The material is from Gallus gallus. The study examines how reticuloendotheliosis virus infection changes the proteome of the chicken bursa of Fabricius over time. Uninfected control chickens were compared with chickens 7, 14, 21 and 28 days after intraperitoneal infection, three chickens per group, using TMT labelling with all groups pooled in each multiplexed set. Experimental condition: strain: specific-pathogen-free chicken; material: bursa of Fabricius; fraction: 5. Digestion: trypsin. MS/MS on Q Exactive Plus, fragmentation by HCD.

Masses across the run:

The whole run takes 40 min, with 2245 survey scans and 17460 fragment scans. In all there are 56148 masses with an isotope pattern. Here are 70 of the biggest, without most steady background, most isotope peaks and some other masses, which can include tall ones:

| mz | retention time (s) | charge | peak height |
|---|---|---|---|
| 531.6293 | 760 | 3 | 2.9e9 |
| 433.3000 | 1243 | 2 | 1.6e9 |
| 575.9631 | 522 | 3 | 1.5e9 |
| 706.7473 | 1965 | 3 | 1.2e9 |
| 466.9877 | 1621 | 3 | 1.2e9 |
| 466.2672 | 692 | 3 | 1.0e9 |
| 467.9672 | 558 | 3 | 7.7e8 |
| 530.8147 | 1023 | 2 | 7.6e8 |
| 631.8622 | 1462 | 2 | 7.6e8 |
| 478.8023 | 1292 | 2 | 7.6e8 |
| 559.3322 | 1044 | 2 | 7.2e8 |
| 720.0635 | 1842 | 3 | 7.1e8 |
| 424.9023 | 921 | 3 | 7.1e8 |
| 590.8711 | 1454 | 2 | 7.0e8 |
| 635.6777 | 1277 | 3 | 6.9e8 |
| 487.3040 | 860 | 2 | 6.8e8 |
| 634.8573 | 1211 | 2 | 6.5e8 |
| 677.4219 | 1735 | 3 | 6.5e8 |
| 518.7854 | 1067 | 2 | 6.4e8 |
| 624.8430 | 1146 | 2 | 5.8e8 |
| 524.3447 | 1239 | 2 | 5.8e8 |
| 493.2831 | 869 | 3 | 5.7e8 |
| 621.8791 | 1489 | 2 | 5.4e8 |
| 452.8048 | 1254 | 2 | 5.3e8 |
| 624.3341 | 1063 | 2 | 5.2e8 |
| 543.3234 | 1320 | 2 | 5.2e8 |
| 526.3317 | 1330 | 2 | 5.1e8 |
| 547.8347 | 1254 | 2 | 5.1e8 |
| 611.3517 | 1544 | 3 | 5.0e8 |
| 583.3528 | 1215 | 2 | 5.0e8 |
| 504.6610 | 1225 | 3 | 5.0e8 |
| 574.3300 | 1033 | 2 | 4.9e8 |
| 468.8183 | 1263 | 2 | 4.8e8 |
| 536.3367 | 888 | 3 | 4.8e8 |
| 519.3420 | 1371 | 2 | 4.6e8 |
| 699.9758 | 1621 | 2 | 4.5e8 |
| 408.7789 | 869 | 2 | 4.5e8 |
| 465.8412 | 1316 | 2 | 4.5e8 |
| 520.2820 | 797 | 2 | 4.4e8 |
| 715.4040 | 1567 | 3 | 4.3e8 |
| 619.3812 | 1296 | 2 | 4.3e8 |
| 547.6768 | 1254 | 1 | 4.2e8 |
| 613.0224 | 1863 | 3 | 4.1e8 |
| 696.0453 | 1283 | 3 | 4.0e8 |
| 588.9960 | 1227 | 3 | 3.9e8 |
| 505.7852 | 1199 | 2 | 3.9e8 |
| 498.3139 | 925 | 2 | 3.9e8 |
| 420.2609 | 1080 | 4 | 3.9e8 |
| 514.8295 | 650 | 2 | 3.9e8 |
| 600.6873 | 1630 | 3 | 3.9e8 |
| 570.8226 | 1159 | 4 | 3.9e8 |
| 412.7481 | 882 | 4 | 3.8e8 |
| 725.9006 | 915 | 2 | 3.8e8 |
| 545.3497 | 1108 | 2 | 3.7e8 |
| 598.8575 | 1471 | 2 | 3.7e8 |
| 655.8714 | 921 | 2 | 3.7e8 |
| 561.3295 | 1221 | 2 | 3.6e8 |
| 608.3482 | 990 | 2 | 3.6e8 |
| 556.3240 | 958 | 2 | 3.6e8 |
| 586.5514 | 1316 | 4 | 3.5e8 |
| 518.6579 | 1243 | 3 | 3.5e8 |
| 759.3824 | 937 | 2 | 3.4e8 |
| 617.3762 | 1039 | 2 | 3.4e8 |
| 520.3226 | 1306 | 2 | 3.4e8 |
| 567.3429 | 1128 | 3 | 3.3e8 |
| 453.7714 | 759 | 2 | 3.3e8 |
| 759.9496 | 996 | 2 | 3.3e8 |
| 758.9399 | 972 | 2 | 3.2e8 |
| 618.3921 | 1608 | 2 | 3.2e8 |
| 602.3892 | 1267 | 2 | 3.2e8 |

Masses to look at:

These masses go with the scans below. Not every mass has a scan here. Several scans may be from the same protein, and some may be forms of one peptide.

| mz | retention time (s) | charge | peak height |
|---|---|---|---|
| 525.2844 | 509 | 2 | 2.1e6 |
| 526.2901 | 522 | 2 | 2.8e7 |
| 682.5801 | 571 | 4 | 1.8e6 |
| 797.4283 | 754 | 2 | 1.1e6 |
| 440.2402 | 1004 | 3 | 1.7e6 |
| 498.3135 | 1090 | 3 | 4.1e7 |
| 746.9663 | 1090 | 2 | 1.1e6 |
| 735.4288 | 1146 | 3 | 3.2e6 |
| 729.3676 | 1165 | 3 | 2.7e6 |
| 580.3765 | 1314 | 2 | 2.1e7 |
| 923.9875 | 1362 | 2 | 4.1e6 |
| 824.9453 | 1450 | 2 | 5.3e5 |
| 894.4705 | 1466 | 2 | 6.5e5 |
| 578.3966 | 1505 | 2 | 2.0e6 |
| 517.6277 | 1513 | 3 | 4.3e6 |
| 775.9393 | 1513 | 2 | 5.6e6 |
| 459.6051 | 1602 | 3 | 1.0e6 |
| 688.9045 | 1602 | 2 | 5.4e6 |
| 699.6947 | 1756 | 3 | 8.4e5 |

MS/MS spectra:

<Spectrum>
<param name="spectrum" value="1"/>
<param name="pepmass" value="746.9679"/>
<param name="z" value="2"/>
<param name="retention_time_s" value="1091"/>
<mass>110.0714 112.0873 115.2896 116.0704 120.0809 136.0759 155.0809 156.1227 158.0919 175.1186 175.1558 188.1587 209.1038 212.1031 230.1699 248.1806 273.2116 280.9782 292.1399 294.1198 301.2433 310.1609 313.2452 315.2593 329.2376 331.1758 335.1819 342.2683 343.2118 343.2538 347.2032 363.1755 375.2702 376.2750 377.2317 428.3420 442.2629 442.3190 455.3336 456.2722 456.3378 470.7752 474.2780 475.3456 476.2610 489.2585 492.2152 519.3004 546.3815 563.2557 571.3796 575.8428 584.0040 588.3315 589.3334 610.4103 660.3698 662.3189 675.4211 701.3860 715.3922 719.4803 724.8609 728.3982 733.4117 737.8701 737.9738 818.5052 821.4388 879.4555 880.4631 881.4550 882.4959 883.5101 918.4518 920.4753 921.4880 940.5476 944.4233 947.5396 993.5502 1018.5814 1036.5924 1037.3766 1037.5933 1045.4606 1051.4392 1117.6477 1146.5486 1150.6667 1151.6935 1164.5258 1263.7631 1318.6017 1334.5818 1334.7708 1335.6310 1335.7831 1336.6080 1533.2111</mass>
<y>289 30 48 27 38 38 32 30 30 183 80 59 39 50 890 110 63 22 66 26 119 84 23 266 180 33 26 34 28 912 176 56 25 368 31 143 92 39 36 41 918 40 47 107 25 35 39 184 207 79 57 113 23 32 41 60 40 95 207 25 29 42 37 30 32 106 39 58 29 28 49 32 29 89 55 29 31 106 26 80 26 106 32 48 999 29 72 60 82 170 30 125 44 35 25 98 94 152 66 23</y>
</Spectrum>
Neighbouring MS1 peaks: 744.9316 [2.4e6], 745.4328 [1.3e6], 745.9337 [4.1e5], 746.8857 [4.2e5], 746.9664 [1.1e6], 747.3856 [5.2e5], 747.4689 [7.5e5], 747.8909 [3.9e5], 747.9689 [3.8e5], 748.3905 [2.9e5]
Best candidate: [+229.1629]-LLPGHAEAVK[+229.1629]
Estimated confidence: 99%
Other contenders: none
Protein: Glutathione synthetase (GSS, A0A8V0ZV37)
Annotated peaks: 376.28 = y1; 475.35 = y2; 546.38 = y3; 675.42 = y4; 883.51 = y6; 442.26 = y6^2; 940.55 = y7; 470.78 = y7^2; 1037.59 = y8; 519.30 = y8^2; 1150.67 = y9; 575.84 = y9^2; 343.25 = b1; 456.34 = b2; 610.41 = b4; 818.51 = b6; 947.54 = b7; 474.28 = b7^2; 1018.58 = b8; 1117.65 = b9; 315.26 = a1; 428.34 = a2; 155.08 = int. PG; 209.10 = int. HA; 292.14 = int. PGH; 363.18 = int. PGHA; 563.26 = int. PGHAEA; 110.07 = immonium H; 230.17 = tag ion

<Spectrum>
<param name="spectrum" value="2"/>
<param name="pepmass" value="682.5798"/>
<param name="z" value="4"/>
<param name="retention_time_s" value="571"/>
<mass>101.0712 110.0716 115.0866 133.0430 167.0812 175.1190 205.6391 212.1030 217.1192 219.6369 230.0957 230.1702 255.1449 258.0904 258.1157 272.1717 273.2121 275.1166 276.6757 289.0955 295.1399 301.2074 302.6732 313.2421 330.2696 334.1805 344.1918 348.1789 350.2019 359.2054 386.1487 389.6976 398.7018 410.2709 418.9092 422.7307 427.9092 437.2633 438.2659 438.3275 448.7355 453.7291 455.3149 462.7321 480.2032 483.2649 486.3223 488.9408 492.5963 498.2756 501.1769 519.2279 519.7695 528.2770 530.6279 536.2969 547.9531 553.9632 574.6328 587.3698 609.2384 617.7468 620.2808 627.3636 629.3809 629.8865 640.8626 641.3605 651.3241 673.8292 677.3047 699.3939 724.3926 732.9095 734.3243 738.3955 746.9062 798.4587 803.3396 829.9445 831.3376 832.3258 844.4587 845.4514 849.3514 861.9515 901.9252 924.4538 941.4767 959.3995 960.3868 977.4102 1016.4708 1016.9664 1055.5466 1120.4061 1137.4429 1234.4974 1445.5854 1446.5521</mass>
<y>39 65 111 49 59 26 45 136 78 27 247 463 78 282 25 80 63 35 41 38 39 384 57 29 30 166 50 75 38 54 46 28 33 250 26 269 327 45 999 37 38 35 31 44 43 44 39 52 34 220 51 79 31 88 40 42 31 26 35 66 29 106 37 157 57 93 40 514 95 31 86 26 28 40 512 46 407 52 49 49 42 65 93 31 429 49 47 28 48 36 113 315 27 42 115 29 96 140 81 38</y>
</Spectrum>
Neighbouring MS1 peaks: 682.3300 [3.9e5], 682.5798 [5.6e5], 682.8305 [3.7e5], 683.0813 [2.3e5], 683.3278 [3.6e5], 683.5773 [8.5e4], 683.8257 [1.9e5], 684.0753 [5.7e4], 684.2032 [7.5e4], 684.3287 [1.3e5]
Best candidate: [+229.1629]-AHPC[+57.0215]TQK[+229.1629]PNPC[+57.0215]QN[+0.9840]GGTC[+57.0215]SPR picked at isotope +1
Estimated confidence: 90%
Other contenders: none
Protein: Agrin (AGRN, P31696)
Annotated peaks: 175.12 = y1; 272.17 = y2; 359.21 = y3; 519.23 = y4; 620.28 = y5; 677.30 = y6; 734.32 = y7; 849.35 = y8; 977.41 = y9; 1137.44 = y10; 1234.50 = y11; 617.75 = y11^2; 1445.59 = y13; 901.93 = y14^2; 1016.47 = y16^2; 301.21 = b1; 438.27 = b2; 219.64 = b2^2; 348.18 = b4^2; 398.70 = b5^2; 924.45 = b6; 462.73 = b6^2; 641.36 = b7^2; 427.91 = b7^3; 746.91 = b9^2; 498.28 = b9^3; 530.63 = b10^3; 255.14 = y2-NH3; 831.34 = y8-H2O; 832.33 = y8-NH3; 959.40 = y9-H2O; 960.39 = y9-NH3; 480.20 = y9-H2O^2; 1120.41 = y10-NH3; 609.24 = y11-NH3^2; 389.70 = b5-H2O^2; 453.73 = b6-H2O^2; 738.40 = b9-NH3^2; 273.21 = a1; 410.27 = a2; 212.10 = int. PN; 230.10 = int. PC[+57.0215]-CO; 258.09 = int. PC[+57.0215]; 289.10 = int. C[+57.0215]Q; 386.15 = int. PC[+57.0215]Q; 455.31 = int. K[+229.1629]P; 486.32 = int. QK[+229.1629]; 501.18 = int. PC[+57.0215]QN[+0.9840]; 587.37 = int. TQK[+229.1629]; 844.46 = int. PC[+57.0215]TQK[+229.1629]; 101.07 = immonium Q; 110.07 = immonium H; 133.04 = immonium C(cam); 230.17 = tag ion; 1016.97 = y16^2 13C

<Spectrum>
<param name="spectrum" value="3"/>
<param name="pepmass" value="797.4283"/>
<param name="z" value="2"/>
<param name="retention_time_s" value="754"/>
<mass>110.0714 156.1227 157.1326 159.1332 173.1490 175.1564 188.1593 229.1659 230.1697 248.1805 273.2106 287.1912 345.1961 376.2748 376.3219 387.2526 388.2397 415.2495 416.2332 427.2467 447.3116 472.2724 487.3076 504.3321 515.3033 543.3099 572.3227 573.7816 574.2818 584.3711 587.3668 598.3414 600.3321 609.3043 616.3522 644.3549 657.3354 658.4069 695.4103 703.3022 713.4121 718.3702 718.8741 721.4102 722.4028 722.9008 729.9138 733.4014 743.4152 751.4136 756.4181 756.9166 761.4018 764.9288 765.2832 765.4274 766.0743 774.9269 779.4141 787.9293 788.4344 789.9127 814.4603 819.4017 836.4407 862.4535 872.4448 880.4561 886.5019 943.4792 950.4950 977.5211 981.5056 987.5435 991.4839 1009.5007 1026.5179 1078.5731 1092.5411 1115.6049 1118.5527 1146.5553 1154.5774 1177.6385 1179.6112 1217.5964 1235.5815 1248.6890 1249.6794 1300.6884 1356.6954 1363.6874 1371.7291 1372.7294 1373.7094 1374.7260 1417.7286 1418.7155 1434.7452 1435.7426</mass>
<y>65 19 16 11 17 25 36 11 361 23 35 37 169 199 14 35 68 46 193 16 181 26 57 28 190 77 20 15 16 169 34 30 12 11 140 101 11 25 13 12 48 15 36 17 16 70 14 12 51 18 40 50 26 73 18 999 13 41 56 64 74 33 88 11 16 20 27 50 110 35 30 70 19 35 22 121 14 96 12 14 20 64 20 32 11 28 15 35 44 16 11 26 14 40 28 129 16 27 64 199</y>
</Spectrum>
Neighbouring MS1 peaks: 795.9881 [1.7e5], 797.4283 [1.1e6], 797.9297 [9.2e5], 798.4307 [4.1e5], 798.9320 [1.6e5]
Best candidate: [+229.1629]-GQGATPMAM[+15.9949]QK[+229.1629]
Estimated confidence: 90%
Other contenders: none
Protein: Vinculin (VCL, P12003)
Annotated peaks: 376.27 = y1; 504.33 = y2; 722.40 = y4; 950.50 = y6; 1179.61 = y9; 287.19 = b1; 415.25 = b2; 472.27 = b3; 543.31 = b4; 644.35 = b5; 872.44 = b7; 943.48 = b8; 487.31 = y2-NH3; 587.37 = y3-CH4SO; 658.41 = y4-CH4SO; 886.50 = y6-CH4SO; 987.54 = y7-CH4SO; 1115.60 = y9-CH4SO; 1026.52 = b9-CH4SO; 1154.58 = b10-CH4SO; 387.25 = a2; 765.43 = precursor-CH4SO^2; 788.43 = precursor-H2O^2; 230.17 = tag ion
Probable co-eluting peptide: [+229.1629]-DAVTYTEHAK[+229.1629] (2+), giving 416.23 = b2; 447.31 = y2; 515.30 = b3; 584.37 = y3; 616.35 = b4; 713.41 = y4; 779.41 = b5; 814.46 = y5; 880.46 = b6; 977.52 = y6; 1009.50 = b7; 1078.57 = y7; 1146.56 = b8; 1177.64 = y8; 1217.60 = b9

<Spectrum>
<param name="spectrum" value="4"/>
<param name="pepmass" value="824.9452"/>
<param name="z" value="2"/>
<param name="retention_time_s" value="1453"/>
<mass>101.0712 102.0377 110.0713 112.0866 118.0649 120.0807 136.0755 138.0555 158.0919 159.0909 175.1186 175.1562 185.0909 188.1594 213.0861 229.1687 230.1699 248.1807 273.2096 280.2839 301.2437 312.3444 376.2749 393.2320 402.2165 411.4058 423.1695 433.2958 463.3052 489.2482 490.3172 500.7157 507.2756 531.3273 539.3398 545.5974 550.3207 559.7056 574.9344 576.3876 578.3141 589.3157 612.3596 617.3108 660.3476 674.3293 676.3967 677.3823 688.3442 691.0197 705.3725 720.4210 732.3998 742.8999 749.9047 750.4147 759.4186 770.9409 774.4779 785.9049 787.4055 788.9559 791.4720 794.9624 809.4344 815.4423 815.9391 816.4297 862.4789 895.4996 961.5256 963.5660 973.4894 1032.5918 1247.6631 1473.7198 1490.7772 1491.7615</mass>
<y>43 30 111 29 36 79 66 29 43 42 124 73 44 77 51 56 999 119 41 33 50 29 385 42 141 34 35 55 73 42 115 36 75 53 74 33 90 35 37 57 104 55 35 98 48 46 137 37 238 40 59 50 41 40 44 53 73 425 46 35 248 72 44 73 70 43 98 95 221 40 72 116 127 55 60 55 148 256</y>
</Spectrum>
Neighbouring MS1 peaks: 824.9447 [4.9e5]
Best candidate: [+229.1629]-GDSQAVWWNK[+229.1629]
Estimated confidence: 99%
Other contenders: none
Protein: HPS3 biogenesis of lysosomal organelles complex 2 subunit 1 (HPS3, A0A8V0X460)
Annotated peaks: 376.27 = y1; 490.32 = y2; 676.40 = y3; 862.48 = y4; 1032.59 = y6; 1247.66 = y8; 402.22 = b2; 489.25 = b3; 617.31 = b4; 688.34 = b5; 787.41 = b6; 973.49 = b7; 589.32 = a4; 660.35 = a5; 759.42 = a6; 815.94 = precursor-H2O^2; 816.43 = precursor-NH3^2; 101.07 = immonium Q; 159.09 = immonium W; 230.17 = tag ion

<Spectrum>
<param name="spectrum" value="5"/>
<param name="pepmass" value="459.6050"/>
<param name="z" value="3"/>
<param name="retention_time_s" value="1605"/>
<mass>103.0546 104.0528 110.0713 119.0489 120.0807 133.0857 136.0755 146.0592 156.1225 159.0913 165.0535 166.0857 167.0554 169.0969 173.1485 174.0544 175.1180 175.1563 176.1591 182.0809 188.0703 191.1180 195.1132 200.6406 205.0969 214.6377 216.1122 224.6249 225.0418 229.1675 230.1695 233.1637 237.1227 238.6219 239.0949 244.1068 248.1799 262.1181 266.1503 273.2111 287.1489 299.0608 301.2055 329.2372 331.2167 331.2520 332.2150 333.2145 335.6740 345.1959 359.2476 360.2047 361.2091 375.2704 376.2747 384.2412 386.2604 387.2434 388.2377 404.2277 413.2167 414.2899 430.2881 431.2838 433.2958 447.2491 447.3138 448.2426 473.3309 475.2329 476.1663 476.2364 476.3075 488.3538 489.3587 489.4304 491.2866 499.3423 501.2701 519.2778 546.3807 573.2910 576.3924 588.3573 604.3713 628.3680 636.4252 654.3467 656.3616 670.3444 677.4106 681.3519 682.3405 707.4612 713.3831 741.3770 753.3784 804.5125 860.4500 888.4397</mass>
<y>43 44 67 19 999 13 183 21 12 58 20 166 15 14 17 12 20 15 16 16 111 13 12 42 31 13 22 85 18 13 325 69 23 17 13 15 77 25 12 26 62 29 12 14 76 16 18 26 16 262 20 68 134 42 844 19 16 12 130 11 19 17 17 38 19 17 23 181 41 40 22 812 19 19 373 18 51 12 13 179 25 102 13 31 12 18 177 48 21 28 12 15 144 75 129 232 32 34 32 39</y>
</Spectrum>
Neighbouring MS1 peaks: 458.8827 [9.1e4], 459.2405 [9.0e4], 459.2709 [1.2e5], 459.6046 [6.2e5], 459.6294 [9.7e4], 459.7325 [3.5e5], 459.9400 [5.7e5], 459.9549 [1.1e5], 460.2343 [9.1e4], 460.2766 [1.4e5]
Best candidate: [+229.1629]-DMPPAFIK[+229.1629]
Estimated confidence: 99%
Other contenders: none
Protein: Vinculin (VCL, P12003)
Annotated peaks: 376.27 = y1; 489.36 = y2; 636.43 = y3; 707.46 = y4; 804.51 = y5; 345.20 = b1; 476.24 = b2; 573.29 = b3; 670.34 = b4; 741.38 = b5; 888.44 = b6; 359.25 = y1-NH3; 448.24 = a2; 713.38 = a5; 860.45 = a6; 169.10 = int. PA; 195.11 = int. PP; 266.15 = int. PPA; 413.22 = int. PPAF; 104.05 = immonium M; 120.08 = immonium F; 230.17 = tag ion

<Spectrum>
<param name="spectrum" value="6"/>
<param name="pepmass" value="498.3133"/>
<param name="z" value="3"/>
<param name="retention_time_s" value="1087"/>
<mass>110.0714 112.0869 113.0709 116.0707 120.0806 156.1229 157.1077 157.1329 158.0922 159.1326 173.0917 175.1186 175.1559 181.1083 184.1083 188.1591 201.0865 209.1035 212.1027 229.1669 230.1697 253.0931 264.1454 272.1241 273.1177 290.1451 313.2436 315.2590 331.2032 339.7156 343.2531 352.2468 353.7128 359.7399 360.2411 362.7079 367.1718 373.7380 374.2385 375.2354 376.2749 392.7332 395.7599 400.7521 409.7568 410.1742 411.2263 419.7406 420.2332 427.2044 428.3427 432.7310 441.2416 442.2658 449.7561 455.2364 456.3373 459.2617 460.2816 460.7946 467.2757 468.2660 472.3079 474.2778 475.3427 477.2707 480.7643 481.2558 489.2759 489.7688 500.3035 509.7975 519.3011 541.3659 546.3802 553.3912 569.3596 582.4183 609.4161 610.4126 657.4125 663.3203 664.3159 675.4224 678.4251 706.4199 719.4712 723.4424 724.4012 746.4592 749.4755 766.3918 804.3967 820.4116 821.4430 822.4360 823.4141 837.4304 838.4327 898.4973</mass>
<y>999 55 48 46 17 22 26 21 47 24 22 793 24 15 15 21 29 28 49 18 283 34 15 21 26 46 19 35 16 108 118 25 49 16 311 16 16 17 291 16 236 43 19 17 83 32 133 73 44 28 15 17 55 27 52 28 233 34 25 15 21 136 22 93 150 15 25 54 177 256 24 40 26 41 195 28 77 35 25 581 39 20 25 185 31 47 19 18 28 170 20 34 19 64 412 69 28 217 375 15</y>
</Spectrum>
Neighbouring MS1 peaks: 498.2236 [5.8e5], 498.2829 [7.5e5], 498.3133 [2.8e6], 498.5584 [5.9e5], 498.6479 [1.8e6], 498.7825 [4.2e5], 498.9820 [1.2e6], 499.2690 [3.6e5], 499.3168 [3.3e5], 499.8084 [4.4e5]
Same neutral mass as scan 1, at another charge and at about the same time. Recurring here: that scan's b4, b7^2, y1, y2, y3, y4, y6^2 and y8^2.
Best candidate: [+229.1629]-LLPGHAEAVK[+229.1629]
Estimated confidence: 99%
Other contenders: none
Protein: Glutathione synthetase (GSS, A0A8V0ZV37)
Annotated peaks: 376.27 = y1; 475.34 = y2; 546.38 = y3; 675.42 = y4; 746.46 = y5; 442.27 = y6^2; 519.30 = y8^2; 343.25 = b1; 456.34 = b2; 553.39 = b3; 610.41 = b4; 374.24 = b5^2; 409.76 = b6^2; 474.28 = b7^2; 509.80 = b8^2; 657.41 = y4-H2O; 400.75 = b6-H2O^2; 315.26 = a1; 428.34 = a2; 582.42 = a4; 173.09 = int. AE-CO; 181.11 = int. HA-CO; 201.09 = int. AE; 209.10 = int. HA; 272.12 = int. AEA; 110.07 = immonium H; 230.17 = tag ion

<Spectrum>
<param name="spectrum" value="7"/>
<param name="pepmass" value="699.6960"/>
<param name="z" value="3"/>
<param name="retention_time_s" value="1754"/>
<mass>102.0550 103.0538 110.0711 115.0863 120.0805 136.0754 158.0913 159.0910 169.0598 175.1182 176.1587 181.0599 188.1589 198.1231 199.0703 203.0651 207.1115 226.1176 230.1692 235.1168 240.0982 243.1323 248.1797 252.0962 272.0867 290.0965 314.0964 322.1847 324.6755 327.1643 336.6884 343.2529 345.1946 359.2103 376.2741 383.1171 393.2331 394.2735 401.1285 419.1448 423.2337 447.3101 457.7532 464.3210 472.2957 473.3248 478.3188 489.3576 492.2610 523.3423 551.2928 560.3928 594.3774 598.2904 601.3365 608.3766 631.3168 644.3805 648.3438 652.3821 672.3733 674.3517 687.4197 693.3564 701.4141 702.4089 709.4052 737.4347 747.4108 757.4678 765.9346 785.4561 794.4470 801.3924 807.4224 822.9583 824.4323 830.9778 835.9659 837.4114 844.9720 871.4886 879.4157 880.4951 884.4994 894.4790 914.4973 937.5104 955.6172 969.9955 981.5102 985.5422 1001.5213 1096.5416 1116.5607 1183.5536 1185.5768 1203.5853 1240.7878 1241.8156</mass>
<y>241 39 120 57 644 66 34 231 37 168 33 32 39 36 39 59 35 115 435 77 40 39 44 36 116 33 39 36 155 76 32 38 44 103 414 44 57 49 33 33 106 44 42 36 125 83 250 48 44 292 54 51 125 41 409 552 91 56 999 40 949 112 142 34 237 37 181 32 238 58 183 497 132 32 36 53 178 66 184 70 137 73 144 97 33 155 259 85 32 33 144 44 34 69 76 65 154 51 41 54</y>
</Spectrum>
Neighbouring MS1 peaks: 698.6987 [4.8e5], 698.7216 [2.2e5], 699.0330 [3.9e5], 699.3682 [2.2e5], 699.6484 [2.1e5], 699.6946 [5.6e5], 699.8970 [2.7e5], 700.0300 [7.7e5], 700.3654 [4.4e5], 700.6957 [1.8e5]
Best candidate: [+229.1629]-EIEAIESDSFVPQTFR
Estimated confidence: 99%
Other contenders: none
Protein: Arginine and serine rich coiled-coil 1 (RSRC1, A0A8V0XA21)
Annotated peaks: 175.12 = y1; 322.18 = y2; 423.23 = y3; 551.29 = y4; 648.34 = y5; 324.68 = y5^2; 747.41 = y6; 894.48 = y7; 981.51 = y8; 1096.54 = y9; 359.21 = b1; 472.30 = b2; 601.34 = b3; 672.37 = b4; 785.46 = b5; 914.50 = b6; 1001.52 = b7; 1116.56 = b8; 1203.59 = b9; 158.09 = y1-NH3; 631.32 = y5-NH3; 1185.58 = b9-H2O; 644.38 = a4; 198.12 = int. PQ-CO; 203.07 = int. SD; 226.12 = int. PQ; 243.13 = int. IE; 272.09 = int. SDS-H2O; 290.10 = int. SDS; 327.16 = int. PQT; 102.06 = immonium E; 120.08 = immonium F; 230.17 = tag ion

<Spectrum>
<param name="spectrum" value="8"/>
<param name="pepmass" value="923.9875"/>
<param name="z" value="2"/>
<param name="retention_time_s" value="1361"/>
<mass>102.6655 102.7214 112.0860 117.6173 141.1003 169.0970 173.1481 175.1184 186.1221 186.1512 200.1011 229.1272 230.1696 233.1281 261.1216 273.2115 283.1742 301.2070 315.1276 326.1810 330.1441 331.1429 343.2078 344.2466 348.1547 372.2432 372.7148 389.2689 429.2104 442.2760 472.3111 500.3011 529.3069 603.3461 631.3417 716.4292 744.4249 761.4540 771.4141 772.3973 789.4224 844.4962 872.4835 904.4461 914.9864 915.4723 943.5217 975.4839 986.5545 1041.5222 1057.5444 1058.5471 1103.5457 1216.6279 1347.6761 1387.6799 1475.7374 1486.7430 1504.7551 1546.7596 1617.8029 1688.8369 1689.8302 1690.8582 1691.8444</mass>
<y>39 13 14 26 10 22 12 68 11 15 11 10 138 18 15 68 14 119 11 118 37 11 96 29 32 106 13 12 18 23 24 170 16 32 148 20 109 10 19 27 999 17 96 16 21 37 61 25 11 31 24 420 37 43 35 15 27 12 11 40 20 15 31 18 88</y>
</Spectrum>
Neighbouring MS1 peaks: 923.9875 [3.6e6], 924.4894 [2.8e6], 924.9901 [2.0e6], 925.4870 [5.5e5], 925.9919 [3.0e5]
Best candidate: [+229.1629]-AAQMLQADPYSVPAR
Estimated confidence: 99%
Other contenders: none
Protein: Vinculin (VCL, P12003)
Annotated peaks: 175.12 = y1; 343.21 = y3; 442.28 = y4; 529.31 = y5; 789.42 = y7; 904.45 = y8; 975.48 = y9; 1103.55 = y10; 1216.63 = y11; 1347.68 = y12; 1475.74 = y13; 1546.76 = y14; 301.21 = b1; 372.24 = b2; 500.30 = b3; 631.34 = b4; 744.42 = b5; 872.48 = b6; 943.52 = b7; 1058.55 = b8; 1504.76 = b12; 229.13 = y2-NH3; 326.18 = y3-NH3; 771.41 = y7-H2O; 772.40 = y7-NH3; 1041.52 = b8-NH3; 1387.68 = b11-H2O; 1486.74 = b12-H2O; 273.21 = a1; 344.25 = a2; 472.31 = a3; 603.35 = a4; 716.43 = a5; 914.99 = precursor-H2O^2; 915.47 = precursor-NH3^2; 141.10 = int. PA-CO; 169.10 = int. PA; 200.10 = int. AQ; 233.13 = int. PY-CO; 261.12 = int. PY; 315.13 = int. QAD; 330.14 = int. PYS-H2O; 331.14 = int. AQM; 348.15 = int. PYS; 112.09 = immonium R-NH3; 230.17 = tag ion

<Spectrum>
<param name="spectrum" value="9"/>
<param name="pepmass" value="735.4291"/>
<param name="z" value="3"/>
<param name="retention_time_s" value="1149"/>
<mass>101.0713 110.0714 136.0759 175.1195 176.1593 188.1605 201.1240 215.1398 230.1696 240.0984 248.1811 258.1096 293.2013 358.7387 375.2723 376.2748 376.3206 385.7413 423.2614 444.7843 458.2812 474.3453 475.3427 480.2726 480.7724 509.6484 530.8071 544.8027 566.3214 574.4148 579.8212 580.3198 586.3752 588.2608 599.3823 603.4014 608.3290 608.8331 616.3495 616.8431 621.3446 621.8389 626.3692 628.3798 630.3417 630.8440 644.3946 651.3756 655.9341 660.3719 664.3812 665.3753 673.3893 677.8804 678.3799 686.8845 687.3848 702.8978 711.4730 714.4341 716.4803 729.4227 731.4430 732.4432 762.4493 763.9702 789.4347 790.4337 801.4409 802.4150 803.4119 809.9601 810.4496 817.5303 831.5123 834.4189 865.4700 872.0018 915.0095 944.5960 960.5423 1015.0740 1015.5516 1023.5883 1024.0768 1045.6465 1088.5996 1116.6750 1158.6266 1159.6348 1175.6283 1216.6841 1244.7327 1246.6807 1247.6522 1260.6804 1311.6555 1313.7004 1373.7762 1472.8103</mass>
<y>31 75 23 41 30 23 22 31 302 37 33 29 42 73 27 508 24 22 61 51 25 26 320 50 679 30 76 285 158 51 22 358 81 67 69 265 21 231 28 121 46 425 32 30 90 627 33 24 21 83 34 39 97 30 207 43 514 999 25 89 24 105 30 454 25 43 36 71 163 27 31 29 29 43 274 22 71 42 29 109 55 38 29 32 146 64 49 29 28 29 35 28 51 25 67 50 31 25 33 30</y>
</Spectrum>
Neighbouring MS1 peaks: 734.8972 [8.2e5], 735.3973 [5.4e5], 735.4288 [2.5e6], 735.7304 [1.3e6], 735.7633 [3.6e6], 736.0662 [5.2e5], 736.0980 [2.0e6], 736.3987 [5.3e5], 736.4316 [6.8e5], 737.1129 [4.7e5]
Best candidate: [+229.1629]-K[+229.1629]EEDQATLVEQVK[+229.1629]
Estimated confidence: 99%
Other contenders: none
Protein: Arginine and serine rich coiled-coil 1 (RSRC1, A0A8V0XA21)
Annotated peaks: 376.27 = y1; 475.34 = y2; 603.40 = y3; 732.44 = y4; 831.51 = y5; 944.60 = y6; 1045.65 = y7; 1116.68 = y8; 1244.73 = y9; 358.74 = b2^2; 423.26 = b3^2; 960.54 = b4; 480.77 = b4^2; 1088.60 = b5; 544.80 = b5^2; 1159.63 = b6; 580.32 = b6^2; 1260.68 = b7; 630.84 = b7^2; 1373.78 = b8; 687.38 = b8^2; 801.44 = b10^2; 865.47 = b11^2; 915.01 = b12^2; 586.38 = y3-NH3; 714.43 = y4-H2O; 621.84 = b7-H2O^2; 678.38 = b8-H2O^2; 729.42 = precursor-H2O^3; 215.14 = int. TL; 240.10 = int. EQ-H2O; 258.11 = int. EQ; 101.07 = immonium Q; 230.17 = tag ion

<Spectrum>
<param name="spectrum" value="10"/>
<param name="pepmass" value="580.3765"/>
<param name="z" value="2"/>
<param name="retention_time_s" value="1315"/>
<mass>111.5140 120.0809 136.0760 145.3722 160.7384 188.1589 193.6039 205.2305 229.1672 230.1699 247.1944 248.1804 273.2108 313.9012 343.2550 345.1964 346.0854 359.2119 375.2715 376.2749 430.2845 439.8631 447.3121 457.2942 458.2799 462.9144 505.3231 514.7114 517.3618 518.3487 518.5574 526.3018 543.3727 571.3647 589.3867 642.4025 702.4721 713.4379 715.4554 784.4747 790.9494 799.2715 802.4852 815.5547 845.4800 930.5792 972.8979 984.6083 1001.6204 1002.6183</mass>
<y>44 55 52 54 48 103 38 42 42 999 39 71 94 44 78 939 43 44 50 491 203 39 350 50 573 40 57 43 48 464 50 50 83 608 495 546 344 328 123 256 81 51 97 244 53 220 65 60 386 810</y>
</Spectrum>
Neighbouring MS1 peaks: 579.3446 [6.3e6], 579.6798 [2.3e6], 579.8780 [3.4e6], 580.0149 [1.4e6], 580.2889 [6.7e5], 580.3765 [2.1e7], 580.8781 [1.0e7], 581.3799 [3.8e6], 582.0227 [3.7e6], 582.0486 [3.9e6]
Best candidate: [+229.1629]-DIIAAAK[+229.1629]
Estimated confidence: 60%
Other contenders: [+229.1629]-DILAAAK[+229.1629] (40%)
Leucine and isoleucine cannot be told apart here.
Protein: Vinculin (VCL, P12003)
Annotated peaks (best match): 376.27 = y1; 447.31 = y2; 518.35 = y3; 589.39 = y4; 702.47 = y5; 815.55 = y6; 345.20 = b1; 458.28 = b2; 571.36 = b3; 642.40 = b4; 713.44 = b5; 784.47 = b6; 430.28 = a2; 543.37 = a3; 230.17 = tag ion

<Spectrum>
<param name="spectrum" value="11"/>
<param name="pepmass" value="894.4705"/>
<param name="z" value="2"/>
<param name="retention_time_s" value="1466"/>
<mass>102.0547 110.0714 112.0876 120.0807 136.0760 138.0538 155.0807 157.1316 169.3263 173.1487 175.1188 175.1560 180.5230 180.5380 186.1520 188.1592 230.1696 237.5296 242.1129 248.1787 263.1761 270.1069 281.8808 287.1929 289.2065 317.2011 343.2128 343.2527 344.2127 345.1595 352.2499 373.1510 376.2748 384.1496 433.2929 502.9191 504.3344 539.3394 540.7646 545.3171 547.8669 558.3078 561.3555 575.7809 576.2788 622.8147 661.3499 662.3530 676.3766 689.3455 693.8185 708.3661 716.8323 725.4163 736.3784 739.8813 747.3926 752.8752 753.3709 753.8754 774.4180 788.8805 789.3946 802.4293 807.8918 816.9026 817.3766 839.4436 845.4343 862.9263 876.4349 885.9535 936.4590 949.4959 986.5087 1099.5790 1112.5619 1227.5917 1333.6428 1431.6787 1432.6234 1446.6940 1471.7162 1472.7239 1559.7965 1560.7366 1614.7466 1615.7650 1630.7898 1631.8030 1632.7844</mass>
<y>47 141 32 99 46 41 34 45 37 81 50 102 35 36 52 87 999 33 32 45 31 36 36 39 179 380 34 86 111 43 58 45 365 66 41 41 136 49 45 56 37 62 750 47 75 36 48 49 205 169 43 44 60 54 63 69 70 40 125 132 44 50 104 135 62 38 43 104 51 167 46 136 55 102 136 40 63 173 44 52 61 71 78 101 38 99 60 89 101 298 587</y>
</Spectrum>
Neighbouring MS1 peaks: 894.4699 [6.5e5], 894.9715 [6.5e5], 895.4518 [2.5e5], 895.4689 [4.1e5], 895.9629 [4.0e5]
Best candidate: [+229.1629]-SPSGMIFYN[+0.9840]GQK[+229.1629]
Estimated confidence: 99%
Other contenders: none
Protein: Agrin (AGRN, P31696)
Annotated peaks: 376.27 = y1; 504.33 = y2; 561.36 = y3; 676.38 = y4; 839.44 = y5; 986.51 = y6; 1099.58 = y7; 1471.72 = y11; 736.38 = y11^2; 317.20 = b1; 558.31 = b4; 689.35 = b5; 802.43 = b6; 949.50 = b7; 1112.56 = b8; 1227.59 = b9; 289.21 = a1; 661.35 = a5; 885.95 = precursor-NH3^2; 242.11 = int. PSG; 373.15 = int. PSGM; 120.08 = immonium F; 136.08 = immonium Y; 230.17 = tag ion; 1472.72 = y11 13C

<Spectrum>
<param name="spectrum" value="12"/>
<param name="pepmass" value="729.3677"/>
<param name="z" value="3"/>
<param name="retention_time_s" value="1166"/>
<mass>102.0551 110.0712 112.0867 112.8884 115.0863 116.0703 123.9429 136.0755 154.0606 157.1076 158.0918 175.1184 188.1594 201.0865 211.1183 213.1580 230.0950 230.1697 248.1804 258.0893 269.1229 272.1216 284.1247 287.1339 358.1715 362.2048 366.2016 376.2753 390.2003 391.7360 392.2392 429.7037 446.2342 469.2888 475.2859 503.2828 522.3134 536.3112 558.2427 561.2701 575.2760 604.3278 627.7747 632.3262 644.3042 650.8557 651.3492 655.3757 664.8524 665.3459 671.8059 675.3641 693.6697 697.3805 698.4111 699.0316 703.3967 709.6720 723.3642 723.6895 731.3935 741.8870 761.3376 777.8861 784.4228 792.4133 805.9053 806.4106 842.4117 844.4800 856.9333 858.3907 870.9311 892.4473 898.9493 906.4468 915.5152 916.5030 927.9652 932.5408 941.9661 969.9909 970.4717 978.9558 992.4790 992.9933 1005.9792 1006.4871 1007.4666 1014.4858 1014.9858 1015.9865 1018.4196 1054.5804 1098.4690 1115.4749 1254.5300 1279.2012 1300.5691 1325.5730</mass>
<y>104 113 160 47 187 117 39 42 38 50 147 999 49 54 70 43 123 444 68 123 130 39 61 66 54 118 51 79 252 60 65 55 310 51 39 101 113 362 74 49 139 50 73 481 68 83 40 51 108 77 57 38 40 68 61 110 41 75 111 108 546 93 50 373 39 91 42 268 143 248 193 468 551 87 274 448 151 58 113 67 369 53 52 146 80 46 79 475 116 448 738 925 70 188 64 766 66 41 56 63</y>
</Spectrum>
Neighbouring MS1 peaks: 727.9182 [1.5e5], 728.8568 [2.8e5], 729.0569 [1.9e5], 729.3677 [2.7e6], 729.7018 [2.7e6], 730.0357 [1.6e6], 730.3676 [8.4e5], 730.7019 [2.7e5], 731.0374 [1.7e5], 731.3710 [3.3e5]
Best candidate: no reliable match

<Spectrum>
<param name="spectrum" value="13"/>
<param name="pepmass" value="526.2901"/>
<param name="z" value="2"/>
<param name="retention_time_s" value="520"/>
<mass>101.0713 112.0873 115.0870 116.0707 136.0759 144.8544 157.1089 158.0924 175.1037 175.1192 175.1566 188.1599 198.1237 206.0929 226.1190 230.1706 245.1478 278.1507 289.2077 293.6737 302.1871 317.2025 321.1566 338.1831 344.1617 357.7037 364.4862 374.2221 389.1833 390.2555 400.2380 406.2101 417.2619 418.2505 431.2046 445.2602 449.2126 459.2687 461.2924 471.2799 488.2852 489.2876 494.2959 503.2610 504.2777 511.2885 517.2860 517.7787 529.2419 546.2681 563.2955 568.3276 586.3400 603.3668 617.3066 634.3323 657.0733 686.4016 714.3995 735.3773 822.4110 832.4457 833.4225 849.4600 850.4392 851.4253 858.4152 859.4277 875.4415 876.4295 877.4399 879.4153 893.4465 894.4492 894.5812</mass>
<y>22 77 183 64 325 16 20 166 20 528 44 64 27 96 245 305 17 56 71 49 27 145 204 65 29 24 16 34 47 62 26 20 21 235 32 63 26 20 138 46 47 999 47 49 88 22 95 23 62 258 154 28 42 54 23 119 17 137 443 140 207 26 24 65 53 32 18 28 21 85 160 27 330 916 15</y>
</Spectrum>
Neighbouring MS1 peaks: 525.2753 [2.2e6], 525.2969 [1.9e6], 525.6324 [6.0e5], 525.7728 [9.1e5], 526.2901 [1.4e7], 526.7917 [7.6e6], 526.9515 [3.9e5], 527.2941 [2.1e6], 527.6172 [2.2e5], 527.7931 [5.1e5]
Best candidate: [+229.1629]-STAPQYR
Estimated confidence: 99%
Other contenders: none
Protein: Phosphatidylinositol-binding clathrin assembly protein (PICALML, A0A8V0YM69)
Annotated peaks: 175.12 = y1; 338.18 = y2; 563.30 = y4; 634.33 = y5; 735.38 = y6; 317.20 = b1; 418.25 = b2; 489.29 = b3; 586.34 = b4; 714.40 = b5; 157.11 = y1-H2O; 158.09 = y1-NH3; 321.16 = y2-NH3; 449.21 = y3-NH3; 546.27 = y4-NH3; 617.31 = y5-NH3; 400.24 = b2-H2O; 471.28 = b3-H2O; 568.33 = b4-H2O; 289.21 = a1; 390.26 = a2; 461.29 = a3; 686.40 = a5; 517.29 = precursor-H2O^2; 517.78 = precursor-NH3^2; 198.12 = int. PQ-CO; 226.12 = int. PQ; 389.18 = int. PQY; 101.07 = immonium Q; 112.09 = immonium R-NH3; 136.08 = immonium Y; 230.17 = tag ion

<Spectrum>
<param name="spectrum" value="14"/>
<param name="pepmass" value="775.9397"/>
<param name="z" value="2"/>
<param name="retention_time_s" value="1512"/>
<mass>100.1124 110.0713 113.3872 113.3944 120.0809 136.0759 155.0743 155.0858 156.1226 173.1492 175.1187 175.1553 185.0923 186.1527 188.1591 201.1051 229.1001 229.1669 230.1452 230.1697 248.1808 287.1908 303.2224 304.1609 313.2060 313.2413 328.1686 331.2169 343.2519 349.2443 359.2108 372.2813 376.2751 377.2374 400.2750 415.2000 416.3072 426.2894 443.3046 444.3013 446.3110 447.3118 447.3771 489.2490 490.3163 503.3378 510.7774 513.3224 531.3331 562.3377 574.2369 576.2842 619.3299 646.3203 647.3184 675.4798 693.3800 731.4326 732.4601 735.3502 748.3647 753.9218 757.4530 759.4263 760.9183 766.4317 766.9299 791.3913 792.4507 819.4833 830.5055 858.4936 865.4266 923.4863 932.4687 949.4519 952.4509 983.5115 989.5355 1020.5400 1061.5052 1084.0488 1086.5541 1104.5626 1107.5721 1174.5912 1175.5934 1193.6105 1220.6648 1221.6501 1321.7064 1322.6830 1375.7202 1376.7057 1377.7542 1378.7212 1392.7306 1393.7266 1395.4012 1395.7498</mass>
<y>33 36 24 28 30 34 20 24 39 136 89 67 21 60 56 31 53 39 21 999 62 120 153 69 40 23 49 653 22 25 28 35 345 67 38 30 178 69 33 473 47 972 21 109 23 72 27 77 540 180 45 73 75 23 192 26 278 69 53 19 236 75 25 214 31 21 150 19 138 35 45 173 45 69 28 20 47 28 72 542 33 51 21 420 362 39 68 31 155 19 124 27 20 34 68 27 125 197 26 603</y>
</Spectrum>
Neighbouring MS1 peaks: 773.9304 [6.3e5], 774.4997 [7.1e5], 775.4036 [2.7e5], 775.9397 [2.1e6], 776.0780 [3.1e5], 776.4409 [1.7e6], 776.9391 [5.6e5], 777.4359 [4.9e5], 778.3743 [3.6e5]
Best candidate: [+229.1629]-TISPMVMDAK[+229.1629]
Estimated confidence: 99%
Other contenders: none
Protein: Vinculin (VCL, P12003)
Annotated peaks: 376.28 = y1; 447.31 = y2; 562.34 = y3; 693.38 = y4; 792.45 = y5; 923.49 = y6; 1020.54 = y7; 510.78 = y7^2; 1107.57 = y8; 1220.66 = y9; 331.22 = b1; 444.30 = b2; 531.33 = b3; 759.43 = b5; 858.49 = b6; 989.54 = b7; 1104.56 = b8; 1175.59 = b9; 426.29 = b2-H2O; 513.32 = b3-H2O; 1086.55 = b8-H2O; 303.22 = a1; 416.31 = a2; 503.34 = a3; 731.43 = a5; 766.93 = precursor-H2O^2; 185.09 = int. SP; 201.11 = int. PM-CO; 229.10 = int. PM; 328.17 = int. PMV; 415.20 = int. SPMV; 574.24 = int. PMVMD; 230.17 = tag ion
Probable co-eluting peptide: [+229.1629]-FIEISPTTEER (2+), giving 175.12 = y1; 304.16 = y2; 819.48 = b5; 932.47 = y8; 1061.51 = y9; 1174.59 = y10; 1376.71 = b10

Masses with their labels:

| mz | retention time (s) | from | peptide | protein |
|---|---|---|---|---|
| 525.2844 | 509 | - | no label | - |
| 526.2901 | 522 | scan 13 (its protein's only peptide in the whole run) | [+229.1629]-STAPQYR | PICALML (rests on one peptide) |
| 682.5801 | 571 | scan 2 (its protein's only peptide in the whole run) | [+229.1629]-AHPC[+57.0215]TQK[+229.1629]PNPC[+57.0215]QN[+0.9840]GGTC[+57.0215]SPR picked at isotope +1 | AGRN (rests on one peptide) |
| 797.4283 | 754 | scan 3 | [+229.1629]-GQGATPMAM[+15.9949]QK[+229.1629] | VCL |
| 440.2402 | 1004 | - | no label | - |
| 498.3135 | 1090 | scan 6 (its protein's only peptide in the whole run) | [+229.1629]-LLPGHAEAVK[+229.1629] | GSS (rests on one peptide) |
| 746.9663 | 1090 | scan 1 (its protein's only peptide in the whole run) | [+229.1629]-LLPGHAEAVK[+229.1629] | GSS (rests on one peptide) |
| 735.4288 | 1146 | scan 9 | [+229.1629]-K[+229.1629]EEDQATLVEQVK[+229.1629] | RSRC1 |
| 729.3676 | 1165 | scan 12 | no label | - |
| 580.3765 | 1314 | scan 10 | [+229.1629]-DIIAAAK[+229.1629] (I or L uncertain) | VCL |
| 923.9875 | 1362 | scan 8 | [+229.1629]-AAQMLQADPYSVPAR | VCL |
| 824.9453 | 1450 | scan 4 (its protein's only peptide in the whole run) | [+229.1629]-GDSQAVWWNK[+229.1629] | HPS3 (rests on one peptide) |
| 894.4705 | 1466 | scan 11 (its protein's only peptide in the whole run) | [+229.1629]-SPSGMIFYN[+0.9840]GQK[+229.1629] | AGRN (rests on one peptide) |
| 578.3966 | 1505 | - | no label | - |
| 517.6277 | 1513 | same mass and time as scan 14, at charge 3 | [+229.1629]-TISPMVMDAK[+229.1629] | VCL |
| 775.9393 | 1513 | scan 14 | [+229.1629]-TISPMVMDAK[+229.1629] | VCL |
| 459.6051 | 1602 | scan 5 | [+229.1629]-DMPPAFIK[+229.1629] | VCL |
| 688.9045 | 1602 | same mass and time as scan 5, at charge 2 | [+229.1629]-DMPPAFIK[+229.1629] | VCL |
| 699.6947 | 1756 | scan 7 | [+229.1629]-EIEAIESDSFVPQTFR | RSRC1 |

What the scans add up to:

- Scans 2 and 11: 2 peptides of Agrin (AGRN, P31696). These scans cover residues 1686-1697 and 1833-1852 of its 2081 residues.
- Scans 3, 5, 8, 10 and 14: 5 peptides of Vinculin (VCL, P12003). These scans cover residues 73-80, 91-105, 342-352, 793-802 and 987-993 of its 1135 residues.
- Scans 7 and 9: 2 peptides of Arginine and serine rich coiled-coil 1 (RSRC1, A0A8V0XA21). These scans cover residues 288-300 and 304-319 of its 405 residues.